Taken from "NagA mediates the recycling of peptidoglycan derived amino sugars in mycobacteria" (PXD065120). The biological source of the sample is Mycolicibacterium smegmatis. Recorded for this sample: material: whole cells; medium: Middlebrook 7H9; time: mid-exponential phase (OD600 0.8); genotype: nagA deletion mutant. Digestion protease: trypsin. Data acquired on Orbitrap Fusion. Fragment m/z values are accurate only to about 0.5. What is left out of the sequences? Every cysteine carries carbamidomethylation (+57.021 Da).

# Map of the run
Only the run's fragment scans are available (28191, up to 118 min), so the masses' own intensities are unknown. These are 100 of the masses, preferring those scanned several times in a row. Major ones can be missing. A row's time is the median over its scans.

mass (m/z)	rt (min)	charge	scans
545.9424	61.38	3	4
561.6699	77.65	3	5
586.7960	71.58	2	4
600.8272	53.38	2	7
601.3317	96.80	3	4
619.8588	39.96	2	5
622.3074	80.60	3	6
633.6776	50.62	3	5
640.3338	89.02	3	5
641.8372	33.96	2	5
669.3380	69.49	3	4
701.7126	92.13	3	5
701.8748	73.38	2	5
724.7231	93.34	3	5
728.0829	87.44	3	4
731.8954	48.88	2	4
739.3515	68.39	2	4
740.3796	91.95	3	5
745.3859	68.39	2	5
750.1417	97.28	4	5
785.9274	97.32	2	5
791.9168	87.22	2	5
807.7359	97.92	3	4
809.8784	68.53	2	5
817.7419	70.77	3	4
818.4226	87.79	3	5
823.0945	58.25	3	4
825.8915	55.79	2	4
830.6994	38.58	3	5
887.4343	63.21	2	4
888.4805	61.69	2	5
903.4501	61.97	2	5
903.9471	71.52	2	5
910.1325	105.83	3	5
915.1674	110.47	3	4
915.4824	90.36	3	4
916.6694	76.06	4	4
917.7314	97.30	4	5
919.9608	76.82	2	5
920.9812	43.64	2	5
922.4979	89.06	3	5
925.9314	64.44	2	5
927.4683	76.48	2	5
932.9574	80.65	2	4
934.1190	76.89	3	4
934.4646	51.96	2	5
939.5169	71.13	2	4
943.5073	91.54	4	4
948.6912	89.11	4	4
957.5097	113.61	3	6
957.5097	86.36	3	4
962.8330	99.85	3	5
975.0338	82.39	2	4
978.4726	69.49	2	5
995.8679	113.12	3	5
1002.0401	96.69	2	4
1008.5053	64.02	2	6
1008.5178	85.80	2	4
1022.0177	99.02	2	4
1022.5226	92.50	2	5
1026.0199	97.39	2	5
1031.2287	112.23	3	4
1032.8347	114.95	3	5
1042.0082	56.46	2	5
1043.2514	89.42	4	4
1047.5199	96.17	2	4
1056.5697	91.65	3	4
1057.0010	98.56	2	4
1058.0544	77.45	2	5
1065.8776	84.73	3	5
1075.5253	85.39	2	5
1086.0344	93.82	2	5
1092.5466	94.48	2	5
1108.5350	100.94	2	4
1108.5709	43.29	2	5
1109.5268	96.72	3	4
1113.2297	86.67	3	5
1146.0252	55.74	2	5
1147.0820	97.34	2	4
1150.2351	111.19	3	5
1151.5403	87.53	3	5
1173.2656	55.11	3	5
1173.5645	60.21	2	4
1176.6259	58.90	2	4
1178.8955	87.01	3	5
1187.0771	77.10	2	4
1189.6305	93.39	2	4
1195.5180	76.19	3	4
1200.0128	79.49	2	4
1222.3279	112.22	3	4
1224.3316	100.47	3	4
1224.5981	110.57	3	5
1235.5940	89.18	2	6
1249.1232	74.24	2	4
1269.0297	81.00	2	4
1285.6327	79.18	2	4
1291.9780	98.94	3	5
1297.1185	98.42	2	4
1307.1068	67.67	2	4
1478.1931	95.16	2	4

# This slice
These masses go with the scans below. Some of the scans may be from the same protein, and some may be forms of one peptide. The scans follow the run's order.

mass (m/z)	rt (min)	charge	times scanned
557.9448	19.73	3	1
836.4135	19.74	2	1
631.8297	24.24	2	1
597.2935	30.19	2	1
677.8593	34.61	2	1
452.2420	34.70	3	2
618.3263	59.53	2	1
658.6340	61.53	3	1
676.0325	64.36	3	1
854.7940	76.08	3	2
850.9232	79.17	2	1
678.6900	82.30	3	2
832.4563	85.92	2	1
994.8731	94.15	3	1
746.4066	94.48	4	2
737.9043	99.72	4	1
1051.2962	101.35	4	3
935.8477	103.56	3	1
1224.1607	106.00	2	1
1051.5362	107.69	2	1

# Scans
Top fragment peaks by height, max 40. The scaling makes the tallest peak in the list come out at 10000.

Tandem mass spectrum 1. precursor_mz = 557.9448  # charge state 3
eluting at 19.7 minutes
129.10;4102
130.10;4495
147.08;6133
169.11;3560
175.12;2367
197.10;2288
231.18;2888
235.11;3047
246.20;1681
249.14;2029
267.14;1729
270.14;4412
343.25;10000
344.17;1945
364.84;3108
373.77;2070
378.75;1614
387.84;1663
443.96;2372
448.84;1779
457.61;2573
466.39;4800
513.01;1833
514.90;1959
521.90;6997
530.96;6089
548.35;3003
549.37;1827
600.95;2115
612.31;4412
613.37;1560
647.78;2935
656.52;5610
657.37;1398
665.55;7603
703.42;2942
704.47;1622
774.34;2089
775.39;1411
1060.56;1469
Proposed sequence: EHDRVHGTQPGDPVK
Conf.: 0.99
Marked peaks:
- 129.10: y1-18
- 147.08: y1
- 246.20: y2
- 249.14: b2-18
- 267.14: b2
- 343.25: y3
- 387.84: b6(2+)
- 443.96: b12(3+)
- 457.61: b8-18(2+)
- 521.90: b9-18(2+)
- 530.96: b9(2+)
- 612.31: y6
- 613.37: y6 M+1
- 656.52: b12-18(2+)
- 665.55: b12(2+)
- 703.42: y13(2+)
- 774.34: b6
- 1060.56: b9

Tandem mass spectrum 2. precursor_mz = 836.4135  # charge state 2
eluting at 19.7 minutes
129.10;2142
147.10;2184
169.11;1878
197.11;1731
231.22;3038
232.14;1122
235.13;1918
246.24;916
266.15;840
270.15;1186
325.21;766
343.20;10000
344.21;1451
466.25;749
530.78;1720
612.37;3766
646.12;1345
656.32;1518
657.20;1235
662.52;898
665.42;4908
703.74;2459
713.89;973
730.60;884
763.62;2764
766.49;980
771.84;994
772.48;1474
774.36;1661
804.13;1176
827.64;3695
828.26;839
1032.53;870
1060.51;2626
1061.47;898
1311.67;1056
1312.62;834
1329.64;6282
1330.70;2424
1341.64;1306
The same neutral mass as scan 1, in a different charge state and at about the same time. Recurring here: scan 1's b6, b9, b9(2+), b12(2+), y1, y2, y3 and y6.
Proposed sequence: EHDRVHGTQPGDPVK
Conf.: 0.99
Marked peaks:
- 129.10: y1-18
- 147.10: y1
- 246.24: y2
- 325.21: y3-18
- 343.20: y3
- 530.78: b9(2+)
- 612.37: y6
- 646.12: y12(2+)
- 665.42: b12(2+)
- 713.89: b13(2+)
- 771.84: y14(2+)
- 774.36: b6
- 827.64: p-18(2+)
- 1032.53: a9
- 1060.51: b9
- 1061.47: b9 M+1
- 1311.67: b12-18
- 1329.64: b12
- 1330.70: b12 M+1

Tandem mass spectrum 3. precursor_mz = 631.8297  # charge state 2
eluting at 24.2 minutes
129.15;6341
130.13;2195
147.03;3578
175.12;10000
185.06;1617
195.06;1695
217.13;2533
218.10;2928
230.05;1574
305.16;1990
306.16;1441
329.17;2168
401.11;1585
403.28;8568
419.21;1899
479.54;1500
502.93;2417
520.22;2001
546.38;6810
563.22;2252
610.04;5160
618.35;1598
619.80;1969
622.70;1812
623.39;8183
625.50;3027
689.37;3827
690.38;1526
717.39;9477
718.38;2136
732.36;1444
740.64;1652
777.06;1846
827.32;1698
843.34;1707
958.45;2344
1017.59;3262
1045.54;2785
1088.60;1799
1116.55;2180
Proposed sequence: RTCLSVPGSSAK
Conf.: 0.99
Marked peaks:
- 129.15: a1
- 147.03: y1
- 218.10: y2
- 230.05: a2
- 305.16: y3
- 401.11: b3-17
- 546.38: y6
- 618.35: b5
- 622.70: p-18(2+)
- 717.39: b6
- 718.38: b6 M+1
- 732.36: y8
- 958.45: b9
- 1045.54: b10
- 1088.60: y11-18 or a11
- 1116.55: b11

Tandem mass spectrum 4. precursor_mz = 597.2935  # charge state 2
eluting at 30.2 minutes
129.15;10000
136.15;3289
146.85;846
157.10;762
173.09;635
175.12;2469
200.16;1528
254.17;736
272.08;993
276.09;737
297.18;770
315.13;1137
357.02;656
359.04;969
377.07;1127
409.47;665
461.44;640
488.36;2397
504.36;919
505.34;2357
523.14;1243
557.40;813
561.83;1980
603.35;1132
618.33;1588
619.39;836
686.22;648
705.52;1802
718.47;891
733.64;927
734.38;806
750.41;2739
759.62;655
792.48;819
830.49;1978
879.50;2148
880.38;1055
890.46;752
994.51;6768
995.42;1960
Proposed sequence: AKDEFDAIER
Conf.: 0.99
Marked peaks:
- 157.10: y1-18
- 175.12: y1
- 200.16: b2
- 297.18: b3-18
- 315.13: b3
- 488.36: y4
- 561.83: y9(2+)
- 603.35: y5
- 750.41: y6
- 879.50: y7
- 880.38: y7 M+1
- 890.46: b8
- 994.51: y8
- 995.42: y8 M+1

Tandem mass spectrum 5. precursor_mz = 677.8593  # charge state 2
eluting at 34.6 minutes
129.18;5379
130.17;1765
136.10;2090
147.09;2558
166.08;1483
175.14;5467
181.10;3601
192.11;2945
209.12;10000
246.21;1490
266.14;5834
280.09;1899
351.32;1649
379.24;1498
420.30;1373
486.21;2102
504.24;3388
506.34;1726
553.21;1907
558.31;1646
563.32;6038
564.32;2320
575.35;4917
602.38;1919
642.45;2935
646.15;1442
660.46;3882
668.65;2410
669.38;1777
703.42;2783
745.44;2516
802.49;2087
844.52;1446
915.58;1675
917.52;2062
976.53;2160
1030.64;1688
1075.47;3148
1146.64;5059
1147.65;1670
Proposed sequence: AHGINAIDGPYVK
Conf.: 0.99
Marked peaks:
- 129.18: y1-18
- 136.10: imm. Y
- 147.09: y1
- 181.10: a2
- 192.11: b2-17
- 209.12: b2
- 246.21: y2
- 266.14: b3
- 351.32: a4
- 379.24: b4
- 506.34: y4
- 563.32: y5
- 564.32: b6
- 642.45: y12(2+)
- 844.52: y8-18
- 976.53: y9
- 1146.64: y11
- 1147.65: y11 M+1

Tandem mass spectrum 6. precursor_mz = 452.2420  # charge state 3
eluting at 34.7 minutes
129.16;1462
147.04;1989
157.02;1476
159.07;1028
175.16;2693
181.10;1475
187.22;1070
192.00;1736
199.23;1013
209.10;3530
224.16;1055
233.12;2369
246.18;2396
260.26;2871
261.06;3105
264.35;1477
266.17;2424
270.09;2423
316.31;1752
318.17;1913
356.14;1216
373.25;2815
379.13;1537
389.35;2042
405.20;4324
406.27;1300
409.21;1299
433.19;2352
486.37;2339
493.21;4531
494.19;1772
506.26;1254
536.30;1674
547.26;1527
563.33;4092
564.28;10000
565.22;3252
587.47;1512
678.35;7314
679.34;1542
The same neutral mass as scan 5, in a different charge state and at about the same time. Shared peaks include that scan's b2, b3, b4, b6, y1, y2, y4 and y5.
Proposed sequence: AHGINAIDGPYVK
Conf.: 0.99
Marked peaks:
- 147.04: y1
- 181.10: a2
- 209.10: b2
- 246.18: y2
- 266.17: b3
- 379.13: b4
- 409.21: y3
- 493.21: b5
- 494.19: b5 M+1
- 506.26: y4
- 563.33: y5
- 564.28: b6
- 565.22: b6 M+1
- 678.35: y6
- 679.34: y6 M+1

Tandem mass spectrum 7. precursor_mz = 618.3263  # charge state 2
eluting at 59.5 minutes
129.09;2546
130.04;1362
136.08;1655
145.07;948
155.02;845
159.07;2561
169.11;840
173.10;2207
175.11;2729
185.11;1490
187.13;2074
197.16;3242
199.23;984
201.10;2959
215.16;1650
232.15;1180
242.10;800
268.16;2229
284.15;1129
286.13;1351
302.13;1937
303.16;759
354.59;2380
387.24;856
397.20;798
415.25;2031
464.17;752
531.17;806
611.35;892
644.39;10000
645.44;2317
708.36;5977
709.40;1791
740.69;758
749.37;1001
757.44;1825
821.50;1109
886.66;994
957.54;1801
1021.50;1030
Proposed sequence: LTAELPAAM(+15.99)FR
Conf.: 0.99
Marked peaks:
- 175.11: y1
- 187.13: a2
- 197.16: b2-18
- 215.16: b2
- 268.16: b3-18
- 286.13: b3
- 387.24: a4
- 397.20: b4-18
- 415.25: b4
- 611.35: y5
- 708.36: y6
- 709.40: y6 M+1
- 749.37: b8-18
- 821.50: y7
- 1021.50: y9

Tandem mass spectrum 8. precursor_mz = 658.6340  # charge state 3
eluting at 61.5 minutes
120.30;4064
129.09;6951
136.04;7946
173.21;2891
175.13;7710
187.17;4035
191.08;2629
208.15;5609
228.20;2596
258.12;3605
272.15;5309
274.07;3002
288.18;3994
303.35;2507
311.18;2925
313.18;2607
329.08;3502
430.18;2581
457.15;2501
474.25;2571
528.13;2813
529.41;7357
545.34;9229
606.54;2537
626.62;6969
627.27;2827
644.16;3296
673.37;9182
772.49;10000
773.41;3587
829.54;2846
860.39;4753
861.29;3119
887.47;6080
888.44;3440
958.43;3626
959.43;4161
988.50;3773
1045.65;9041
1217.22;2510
Proposed sequence: IAFADGSFDYDGADPERK
Conf.: 0.90
Marked peaks:
- 120.30: imm. F
- 129.09: y1-18
- 136.04: imm. Y
- 303.35: y2
- 529.41: y4
- 627.27: y5-17
- 644.16: y5
- 772.49: y7
- 773.41: y7 M+1
- 887.47: y8
- 888.44: y8 M+1

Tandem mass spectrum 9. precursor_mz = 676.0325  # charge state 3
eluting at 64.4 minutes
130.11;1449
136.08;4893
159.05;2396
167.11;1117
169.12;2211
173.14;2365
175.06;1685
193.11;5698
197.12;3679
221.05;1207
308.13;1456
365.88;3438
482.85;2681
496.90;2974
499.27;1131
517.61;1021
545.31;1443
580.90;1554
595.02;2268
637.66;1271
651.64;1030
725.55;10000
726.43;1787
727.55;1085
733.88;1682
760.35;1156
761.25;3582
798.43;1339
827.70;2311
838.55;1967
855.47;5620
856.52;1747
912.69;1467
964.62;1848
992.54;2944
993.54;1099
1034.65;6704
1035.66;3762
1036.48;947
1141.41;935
Proposed sequence: DRDGGLLAGHPVIPENPLR
Conf.: 0.99
Marked peaks:
- 175.06: y1
- 193.11: y3(2+)
- 496.90: b10(2+)
- 499.27: y4
- 545.31: b11(2+)
- 595.02: b12(2+)
- 651.64: b13(2+)
- 725.55: y6
- 726.43: y6 M+1
- 798.43: b8
- 838.55: y7
- 855.47: b9
- 856.52: b9 M+1
- 992.54: b10
- 993.54: b10 M+1
- 1034.65: y9
- 1035.66: y9 M+1

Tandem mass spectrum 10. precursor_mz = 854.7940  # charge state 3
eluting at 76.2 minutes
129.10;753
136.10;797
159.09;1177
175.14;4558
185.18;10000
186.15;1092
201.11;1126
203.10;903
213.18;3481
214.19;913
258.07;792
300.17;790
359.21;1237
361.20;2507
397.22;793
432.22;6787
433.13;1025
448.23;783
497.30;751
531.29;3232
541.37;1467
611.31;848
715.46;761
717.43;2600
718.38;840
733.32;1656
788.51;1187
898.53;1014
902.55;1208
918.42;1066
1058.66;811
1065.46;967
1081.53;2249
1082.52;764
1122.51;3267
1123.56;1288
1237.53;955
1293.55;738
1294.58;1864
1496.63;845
Proposed sequence: RGAIVNISSIGAQITPPGSGYYAAAK
Conf.: 0.60
Marked peaks:
- 136.10: imm. Y
- 201.11: y2-17
- 397.22: b8-18(2+)
- 497.30: b5
- 541.37: y11(2+)
- 611.31: b6
- 898.53: b9
- 1081.53: y11
- 1082.52: y11 M+1
- 1122.51: b12-17
- 1123.56: b12-17 M+1

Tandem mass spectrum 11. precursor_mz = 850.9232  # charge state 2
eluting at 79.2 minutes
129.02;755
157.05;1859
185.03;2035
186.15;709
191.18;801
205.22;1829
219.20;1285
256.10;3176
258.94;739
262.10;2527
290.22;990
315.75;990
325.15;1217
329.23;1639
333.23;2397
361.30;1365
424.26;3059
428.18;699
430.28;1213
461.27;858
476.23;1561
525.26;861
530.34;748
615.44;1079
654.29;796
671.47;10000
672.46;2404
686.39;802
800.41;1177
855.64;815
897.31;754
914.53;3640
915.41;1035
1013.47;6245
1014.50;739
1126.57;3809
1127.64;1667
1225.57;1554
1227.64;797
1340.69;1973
Proposed sequence: FGGVDVLVNNAGYGYR
Conf.: 0.99
Marked peaks:
- 157.05: y1-18
- 205.22: b2
- 262.10: b3
- 333.23: a4
- 361.30: b4
- 476.23: b5
- 615.44: y5
- 686.39: y6
- 800.41: y7
- 897.31: y8-17
- 914.53: y8
- 915.41: y8 M+1
- 1013.47: y9
- 1014.50: y9 M+1
- 1126.57: y10
- 1127.64: y10 M+1
- 1225.57: y11
- 1340.69: y12

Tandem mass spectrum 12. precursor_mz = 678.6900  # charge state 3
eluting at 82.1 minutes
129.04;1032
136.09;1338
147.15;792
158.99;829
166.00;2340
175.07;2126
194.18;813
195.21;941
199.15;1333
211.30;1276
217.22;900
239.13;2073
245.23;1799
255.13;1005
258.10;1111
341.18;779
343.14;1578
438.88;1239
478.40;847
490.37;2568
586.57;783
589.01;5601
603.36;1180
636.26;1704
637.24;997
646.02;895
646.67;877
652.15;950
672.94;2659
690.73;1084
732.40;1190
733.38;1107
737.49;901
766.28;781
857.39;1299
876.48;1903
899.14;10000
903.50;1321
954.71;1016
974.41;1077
Proposed sequence: WVLHPDQIAAGNEIFAPR
Conf.: 0.90
Marked peaks:
- 175.07: y1
- 255.13: y2-17
- 258.10: a2
- 343.14: y3
- 438.88: b7(2+)
- 490.37: y4
- 603.36: y5
- 652.15: b12(2+)
- 672.94: p-18(3+)
- 732.40: y6
- 876.48: b7
- 903.50: y8
- 974.41: y9

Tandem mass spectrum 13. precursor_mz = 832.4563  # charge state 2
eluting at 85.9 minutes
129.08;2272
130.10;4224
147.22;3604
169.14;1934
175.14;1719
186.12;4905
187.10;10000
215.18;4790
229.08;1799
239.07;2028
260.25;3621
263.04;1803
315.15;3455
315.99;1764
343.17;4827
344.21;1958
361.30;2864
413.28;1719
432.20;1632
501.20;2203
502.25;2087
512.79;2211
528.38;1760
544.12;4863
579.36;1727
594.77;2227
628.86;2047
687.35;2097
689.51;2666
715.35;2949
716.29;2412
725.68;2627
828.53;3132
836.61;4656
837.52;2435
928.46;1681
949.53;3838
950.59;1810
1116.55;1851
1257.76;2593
Proposed sequence: TLFDTHIFGTVATIK
Conf.: 0.99
Marked peaks:
- 129.08: y1-18
- 130.10: y1-17
- 147.22: y1
- 187.10: a2
- 215.18: b2
- 260.25: y2
- 361.30: y3
- 432.20: y4
- 544.12: y10(2+)
- 687.35: a6
- 689.51: y7
- 715.35: b6
- 725.68: y13(2+)
- 828.53: b7
- 836.61: y8
- 837.52: y8 M+1
- 949.53: y9
- 950.59: y9 M+1

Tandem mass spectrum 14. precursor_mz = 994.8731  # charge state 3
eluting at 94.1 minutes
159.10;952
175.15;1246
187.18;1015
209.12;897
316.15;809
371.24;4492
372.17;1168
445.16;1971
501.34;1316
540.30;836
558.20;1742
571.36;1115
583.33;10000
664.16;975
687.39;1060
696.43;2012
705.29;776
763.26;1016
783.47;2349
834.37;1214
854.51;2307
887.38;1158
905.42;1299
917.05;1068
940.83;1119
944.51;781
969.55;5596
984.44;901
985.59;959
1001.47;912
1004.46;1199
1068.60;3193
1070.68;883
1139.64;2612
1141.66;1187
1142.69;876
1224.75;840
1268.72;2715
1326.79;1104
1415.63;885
Proposed sequence: HASLATTVYGLGTVDGINAAGLGVHALYLK
Conf.: 0.90
Marked peaks:
- 209.12: b2
- 501.34: b10(2+)
- 558.20: b11(2+)
- 571.36: y11(2+) or y17(3+)
- 664.16: y13(2+) or b7-18
- 763.26: b8-18 or b16-18(2+)
- 854.51: b27(3+)
- 944.51: b9
- 985.59: b21(2+)
- 1001.47: b10
- 1070.68: y10 or b23(2+)
- 1141.66: y11
- 1142.69: y11 M+1
- 1326.79: y13

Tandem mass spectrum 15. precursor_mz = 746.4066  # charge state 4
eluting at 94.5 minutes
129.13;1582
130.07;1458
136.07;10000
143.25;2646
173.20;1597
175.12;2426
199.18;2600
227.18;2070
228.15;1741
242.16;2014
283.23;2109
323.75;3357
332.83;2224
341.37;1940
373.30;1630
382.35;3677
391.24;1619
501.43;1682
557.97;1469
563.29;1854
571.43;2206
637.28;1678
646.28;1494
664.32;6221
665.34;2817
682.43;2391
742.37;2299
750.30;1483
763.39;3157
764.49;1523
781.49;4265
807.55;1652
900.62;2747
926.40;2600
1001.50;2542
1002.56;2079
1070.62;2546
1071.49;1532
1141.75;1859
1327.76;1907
Same neutral mass as scan 14, at another charge and at about the same time. Shared peaks include scan 14's b10, b10(2+), b11(2+) and y11.
Proposed sequence: HASLATTVYGLGTVDGINAAGLGVHALYLK
Conf.: 0.90
Marked peaks:
- 129.13: y1-18
- 136.07: imm. Y
- 242.16: y2-18
- 382.35: b8-18(2+)
- 391.24: b4-18 or b8(2+)
- 501.43: b10(2+)
- 557.97: b11(2+)
- 563.29: b6-18
- 571.43: y11(2+) or y17(3+)
- 664.32: b7-18 or y13(2+)
- 682.43: b7
- 763.39: b8-18 or b16-18(2+)
- 781.49: b8
- 900.62: y8
- 1001.50: b10
- 1070.62: y10 or b23(2+)
- 1141.75: y11

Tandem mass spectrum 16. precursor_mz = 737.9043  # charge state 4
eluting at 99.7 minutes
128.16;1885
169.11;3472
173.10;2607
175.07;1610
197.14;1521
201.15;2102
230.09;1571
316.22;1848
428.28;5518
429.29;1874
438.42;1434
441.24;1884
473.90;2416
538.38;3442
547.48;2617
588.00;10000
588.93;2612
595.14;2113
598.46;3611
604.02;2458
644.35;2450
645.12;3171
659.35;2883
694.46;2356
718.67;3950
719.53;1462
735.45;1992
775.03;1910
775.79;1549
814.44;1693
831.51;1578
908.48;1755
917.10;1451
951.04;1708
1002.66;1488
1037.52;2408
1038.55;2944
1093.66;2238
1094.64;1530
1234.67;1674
Proposed sequence: VTDVSHVHALDLLLTQLEQTHGLPVGR
Conf.: 0.99
Marked peaks:
- 173.10: a2
- 175.07: y1
- 201.15: b2
- 316.22: b3
- 428.28: y4
- 429.29: y4 M+1
- 438.42: b8(2+)
- 547.48: y10(2+)
- 588.00: b11(2+)
- 598.46: y6
- 604.02: y11(2+)
- 644.35: b12(2+)
- 718.67: y13(2+)
- 735.45: y7
- 775.03: y14(2+)
- 831.51: y15(2+)
- 917.10: y25(3+)
- 1037.52: y19(2+)
- 1093.66: y10
- 1094.64: y10 M+1

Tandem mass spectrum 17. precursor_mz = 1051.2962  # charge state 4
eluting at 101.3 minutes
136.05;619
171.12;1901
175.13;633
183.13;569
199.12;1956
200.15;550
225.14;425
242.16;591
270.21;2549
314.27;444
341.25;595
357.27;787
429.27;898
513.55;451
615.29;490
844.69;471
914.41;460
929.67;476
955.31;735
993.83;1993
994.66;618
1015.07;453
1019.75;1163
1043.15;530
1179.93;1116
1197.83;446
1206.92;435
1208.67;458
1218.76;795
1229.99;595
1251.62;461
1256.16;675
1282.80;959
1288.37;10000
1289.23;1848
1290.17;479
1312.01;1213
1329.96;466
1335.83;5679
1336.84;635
Proposed sequence: VVAAPLDVTRPEQVTAAAQLADERFGGVDVLVNNAGYGYR
Conf.: 0.90
Marked peaks:
- 136.05: imm. Y
- 171.12: a2
- 175.13: y1
- 199.12: b2
- 242.16: a3
- 270.21: b3
- 341.25: b4
- 615.29: y5
- 914.41: y8
- 993.83: y18(2+)
- 1179.93: y33(3+)
- 1208.67: y11-17
- 1251.62: b24(2+)
- 1288.37: y36(3+)
- 1312.01: y37(3+)
- 1335.83: y38(3+)

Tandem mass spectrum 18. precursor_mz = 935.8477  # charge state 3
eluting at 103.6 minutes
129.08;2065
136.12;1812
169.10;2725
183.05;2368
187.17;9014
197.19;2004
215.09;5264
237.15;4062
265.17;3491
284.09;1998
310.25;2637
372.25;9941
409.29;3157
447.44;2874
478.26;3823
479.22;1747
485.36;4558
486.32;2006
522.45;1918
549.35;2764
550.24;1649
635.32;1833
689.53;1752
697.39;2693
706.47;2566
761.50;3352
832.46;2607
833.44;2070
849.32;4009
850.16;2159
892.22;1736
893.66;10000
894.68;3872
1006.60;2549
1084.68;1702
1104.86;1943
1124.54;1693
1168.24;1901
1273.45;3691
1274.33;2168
Proposed sequence: TYLNFDKIETLGTSSEIPVLVLPAGK
Conf.: 0.90
Marked peaks:
- 129.08: y1-18 or y3-18(2+)
- 136.12: imm. Y
- 237.15: a2
- 265.17: b2
- 372.25: y4
- 447.44: y9(2+)
- 485.36: y5
- 486.32: y5 M+1
- 697.39: y7 or y14-17(2+)
- 893.66: y9
- 894.68: y9 M+1
- 1006.60: y10
- 1124.54: b9

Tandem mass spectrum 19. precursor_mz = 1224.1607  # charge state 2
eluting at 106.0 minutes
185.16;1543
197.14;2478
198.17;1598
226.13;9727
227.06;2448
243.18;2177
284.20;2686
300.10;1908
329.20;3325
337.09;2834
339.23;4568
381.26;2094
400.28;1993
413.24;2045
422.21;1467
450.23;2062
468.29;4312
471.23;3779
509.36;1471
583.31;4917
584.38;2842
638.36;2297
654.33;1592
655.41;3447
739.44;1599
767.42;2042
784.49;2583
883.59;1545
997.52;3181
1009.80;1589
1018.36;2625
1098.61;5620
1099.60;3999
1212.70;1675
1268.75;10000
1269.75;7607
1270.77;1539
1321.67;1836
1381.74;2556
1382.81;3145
Proposed sequence: IGIEPQIEDALGLTNVEAIAAGPR
Conf.: 0.99
Marked peaks:
- 284.20: b3
- 329.20: y3
- 400.28: y4
- 413.24: b4
- 471.23: y5
- 584.38: y6
- 638.36: b6
- 655.41: y7
- 767.42: y8-17
- 784.49: y8
- 883.59: y9
- 997.52: y10
- 1018.36: y20(2+)
- 1098.61: y11
- 1099.60: y11 M+1
- 1268.75: y13
- 1269.75: y13 M+1
- 1381.74: y14

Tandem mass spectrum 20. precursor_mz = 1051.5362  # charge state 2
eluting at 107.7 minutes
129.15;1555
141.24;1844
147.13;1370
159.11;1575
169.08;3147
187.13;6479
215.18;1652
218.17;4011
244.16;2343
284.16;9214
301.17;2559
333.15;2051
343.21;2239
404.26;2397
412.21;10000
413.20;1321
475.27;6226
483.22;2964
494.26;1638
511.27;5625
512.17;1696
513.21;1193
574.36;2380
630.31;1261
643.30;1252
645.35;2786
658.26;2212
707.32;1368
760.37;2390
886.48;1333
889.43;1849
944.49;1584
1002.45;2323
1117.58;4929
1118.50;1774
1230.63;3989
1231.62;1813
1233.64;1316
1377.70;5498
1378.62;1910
Proposed sequence: TLPADQVFLDLEDAVAADAK
Conf.: 0.99
Marked peaks:
- 129.15: y1-18
- 147.13: y1
- 187.13: a2
- 215.18: b2
- 218.17: y2
- 284.16: a3
- 333.15: y3
- 404.26: y4
- 475.27: y5
- 574.36: y6
- 645.35: y7
- 707.32: b7-18
- 760.37: y8
- 889.43: y9
- 944.49: y18(2+)
- 1002.45: y10
- 1117.58: y11
- 1118.50: y11 M+1
- 1230.63: y12
- 1231.62: y12 M+1
- 1377.70: y13
- 1378.62: y13 M+1

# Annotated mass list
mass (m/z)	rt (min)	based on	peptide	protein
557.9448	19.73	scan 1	EHDRVHGTQPGDPVK	Short chain dehydrogenase (A0QU00)
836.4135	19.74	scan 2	EHDRVHGTQPGDPVK	Short chain dehydrogenase (A0QU00)
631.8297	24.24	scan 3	RTCLSVPGSSAK	Citrate (Pro-3S)-lyase (I7GDG4)
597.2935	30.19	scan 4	AKDEFDAIER	topoN
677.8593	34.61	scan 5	AHGINAIDGPYVK	Citrate (Pro-3S)-lyase (I7GDG4)
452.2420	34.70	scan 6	AHGINAIDGPYVK	Citrate (Pro-3S)-lyase (I7GDG4)
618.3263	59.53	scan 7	LTAELPAAM(+15.99)FR	manA
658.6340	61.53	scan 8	IAFADGSFDYDGADPERK	ctaC
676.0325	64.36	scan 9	DRDGGLLAGHPVIPENPLR	Choloylglycine hydrolase, putative (A0R3F5)
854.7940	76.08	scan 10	RGAIVNISSIGAQITPPGSGYYAAAK (uncertain)	Short chain dehydrogenase (A0QU00), if the peptide is right
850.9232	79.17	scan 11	FGGVDVLVNNAGYGYR	Short chain dehydrogenase (A0QU00)
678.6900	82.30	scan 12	WVLHPDQIAAGNEIFAPR	Citrate (Pro-3S)-lyase (I7GDG4)
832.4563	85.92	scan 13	TLFDTHIFGTVATIK	Short chain dehydrogenase (A0QU00)
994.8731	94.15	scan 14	HASLATTVYGLGTVDGINAAGLGVHALYLK	Choloylglycine hydrolase, putative (A0R3F5)
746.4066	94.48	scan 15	HASLATTVYGLGTVDGINAAGLGVHALYLK	Choloylglycine hydrolase, putative (A0R3F5)
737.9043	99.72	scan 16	VTDVSHVHALDLLLTQLEQTHGLPVGR	Citrate (Pro-3S)-lyase (I7GDG4)
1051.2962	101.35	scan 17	VVAAPLDVTRPEQVTAAAQLADERFGGVDVLVNNAGYGYR	Short chain dehydrogenase (A0QU00)
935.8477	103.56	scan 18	TYLNFDKIETLGTSSEIPVLVLPAGK	ctaC
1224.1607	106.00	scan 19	IGIEPQIEDALGLTNVEAIAAGPR	Citrate (Pro-3S)-lyase (I7GDG4)
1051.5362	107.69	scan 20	TLPADQVFLDLEDAVAADAK	Citrate (Pro-3S)-lyase (I7GDG4)

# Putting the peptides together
- Scans 1, 2, 11, 13 and 17: 4 peptides of Short chain dehydrogenase (MSMEG_2026, A0QU00). These scans cover residues 49-88, 101-115 and 209-223 of its 276 residues. Scan 10 may belong here too.
- Scans 3, 5, 6, 12, 16, 19 and 20: 6 peptides of Citrate (Pro-3S)-lyase (MSMEI_4937, I7GDG4). These scans cover residues 18-29, 36-55, 111-161, 209-221 and 244-261 of its 327 residues.
- Scans 8 and 18: 2 peptides of cytochrome-c oxidase (ctaC, I7GD63). These scans cover residues 147-164 and 194-219 of its 341 residues.
- Scans 9, 14 and 15: 2 peptides of Choloylglycine hydrolase, putative (MSMEG_5454, A0R3F5). These scans cover residues 38-56 and 61-90 of its 323 residues.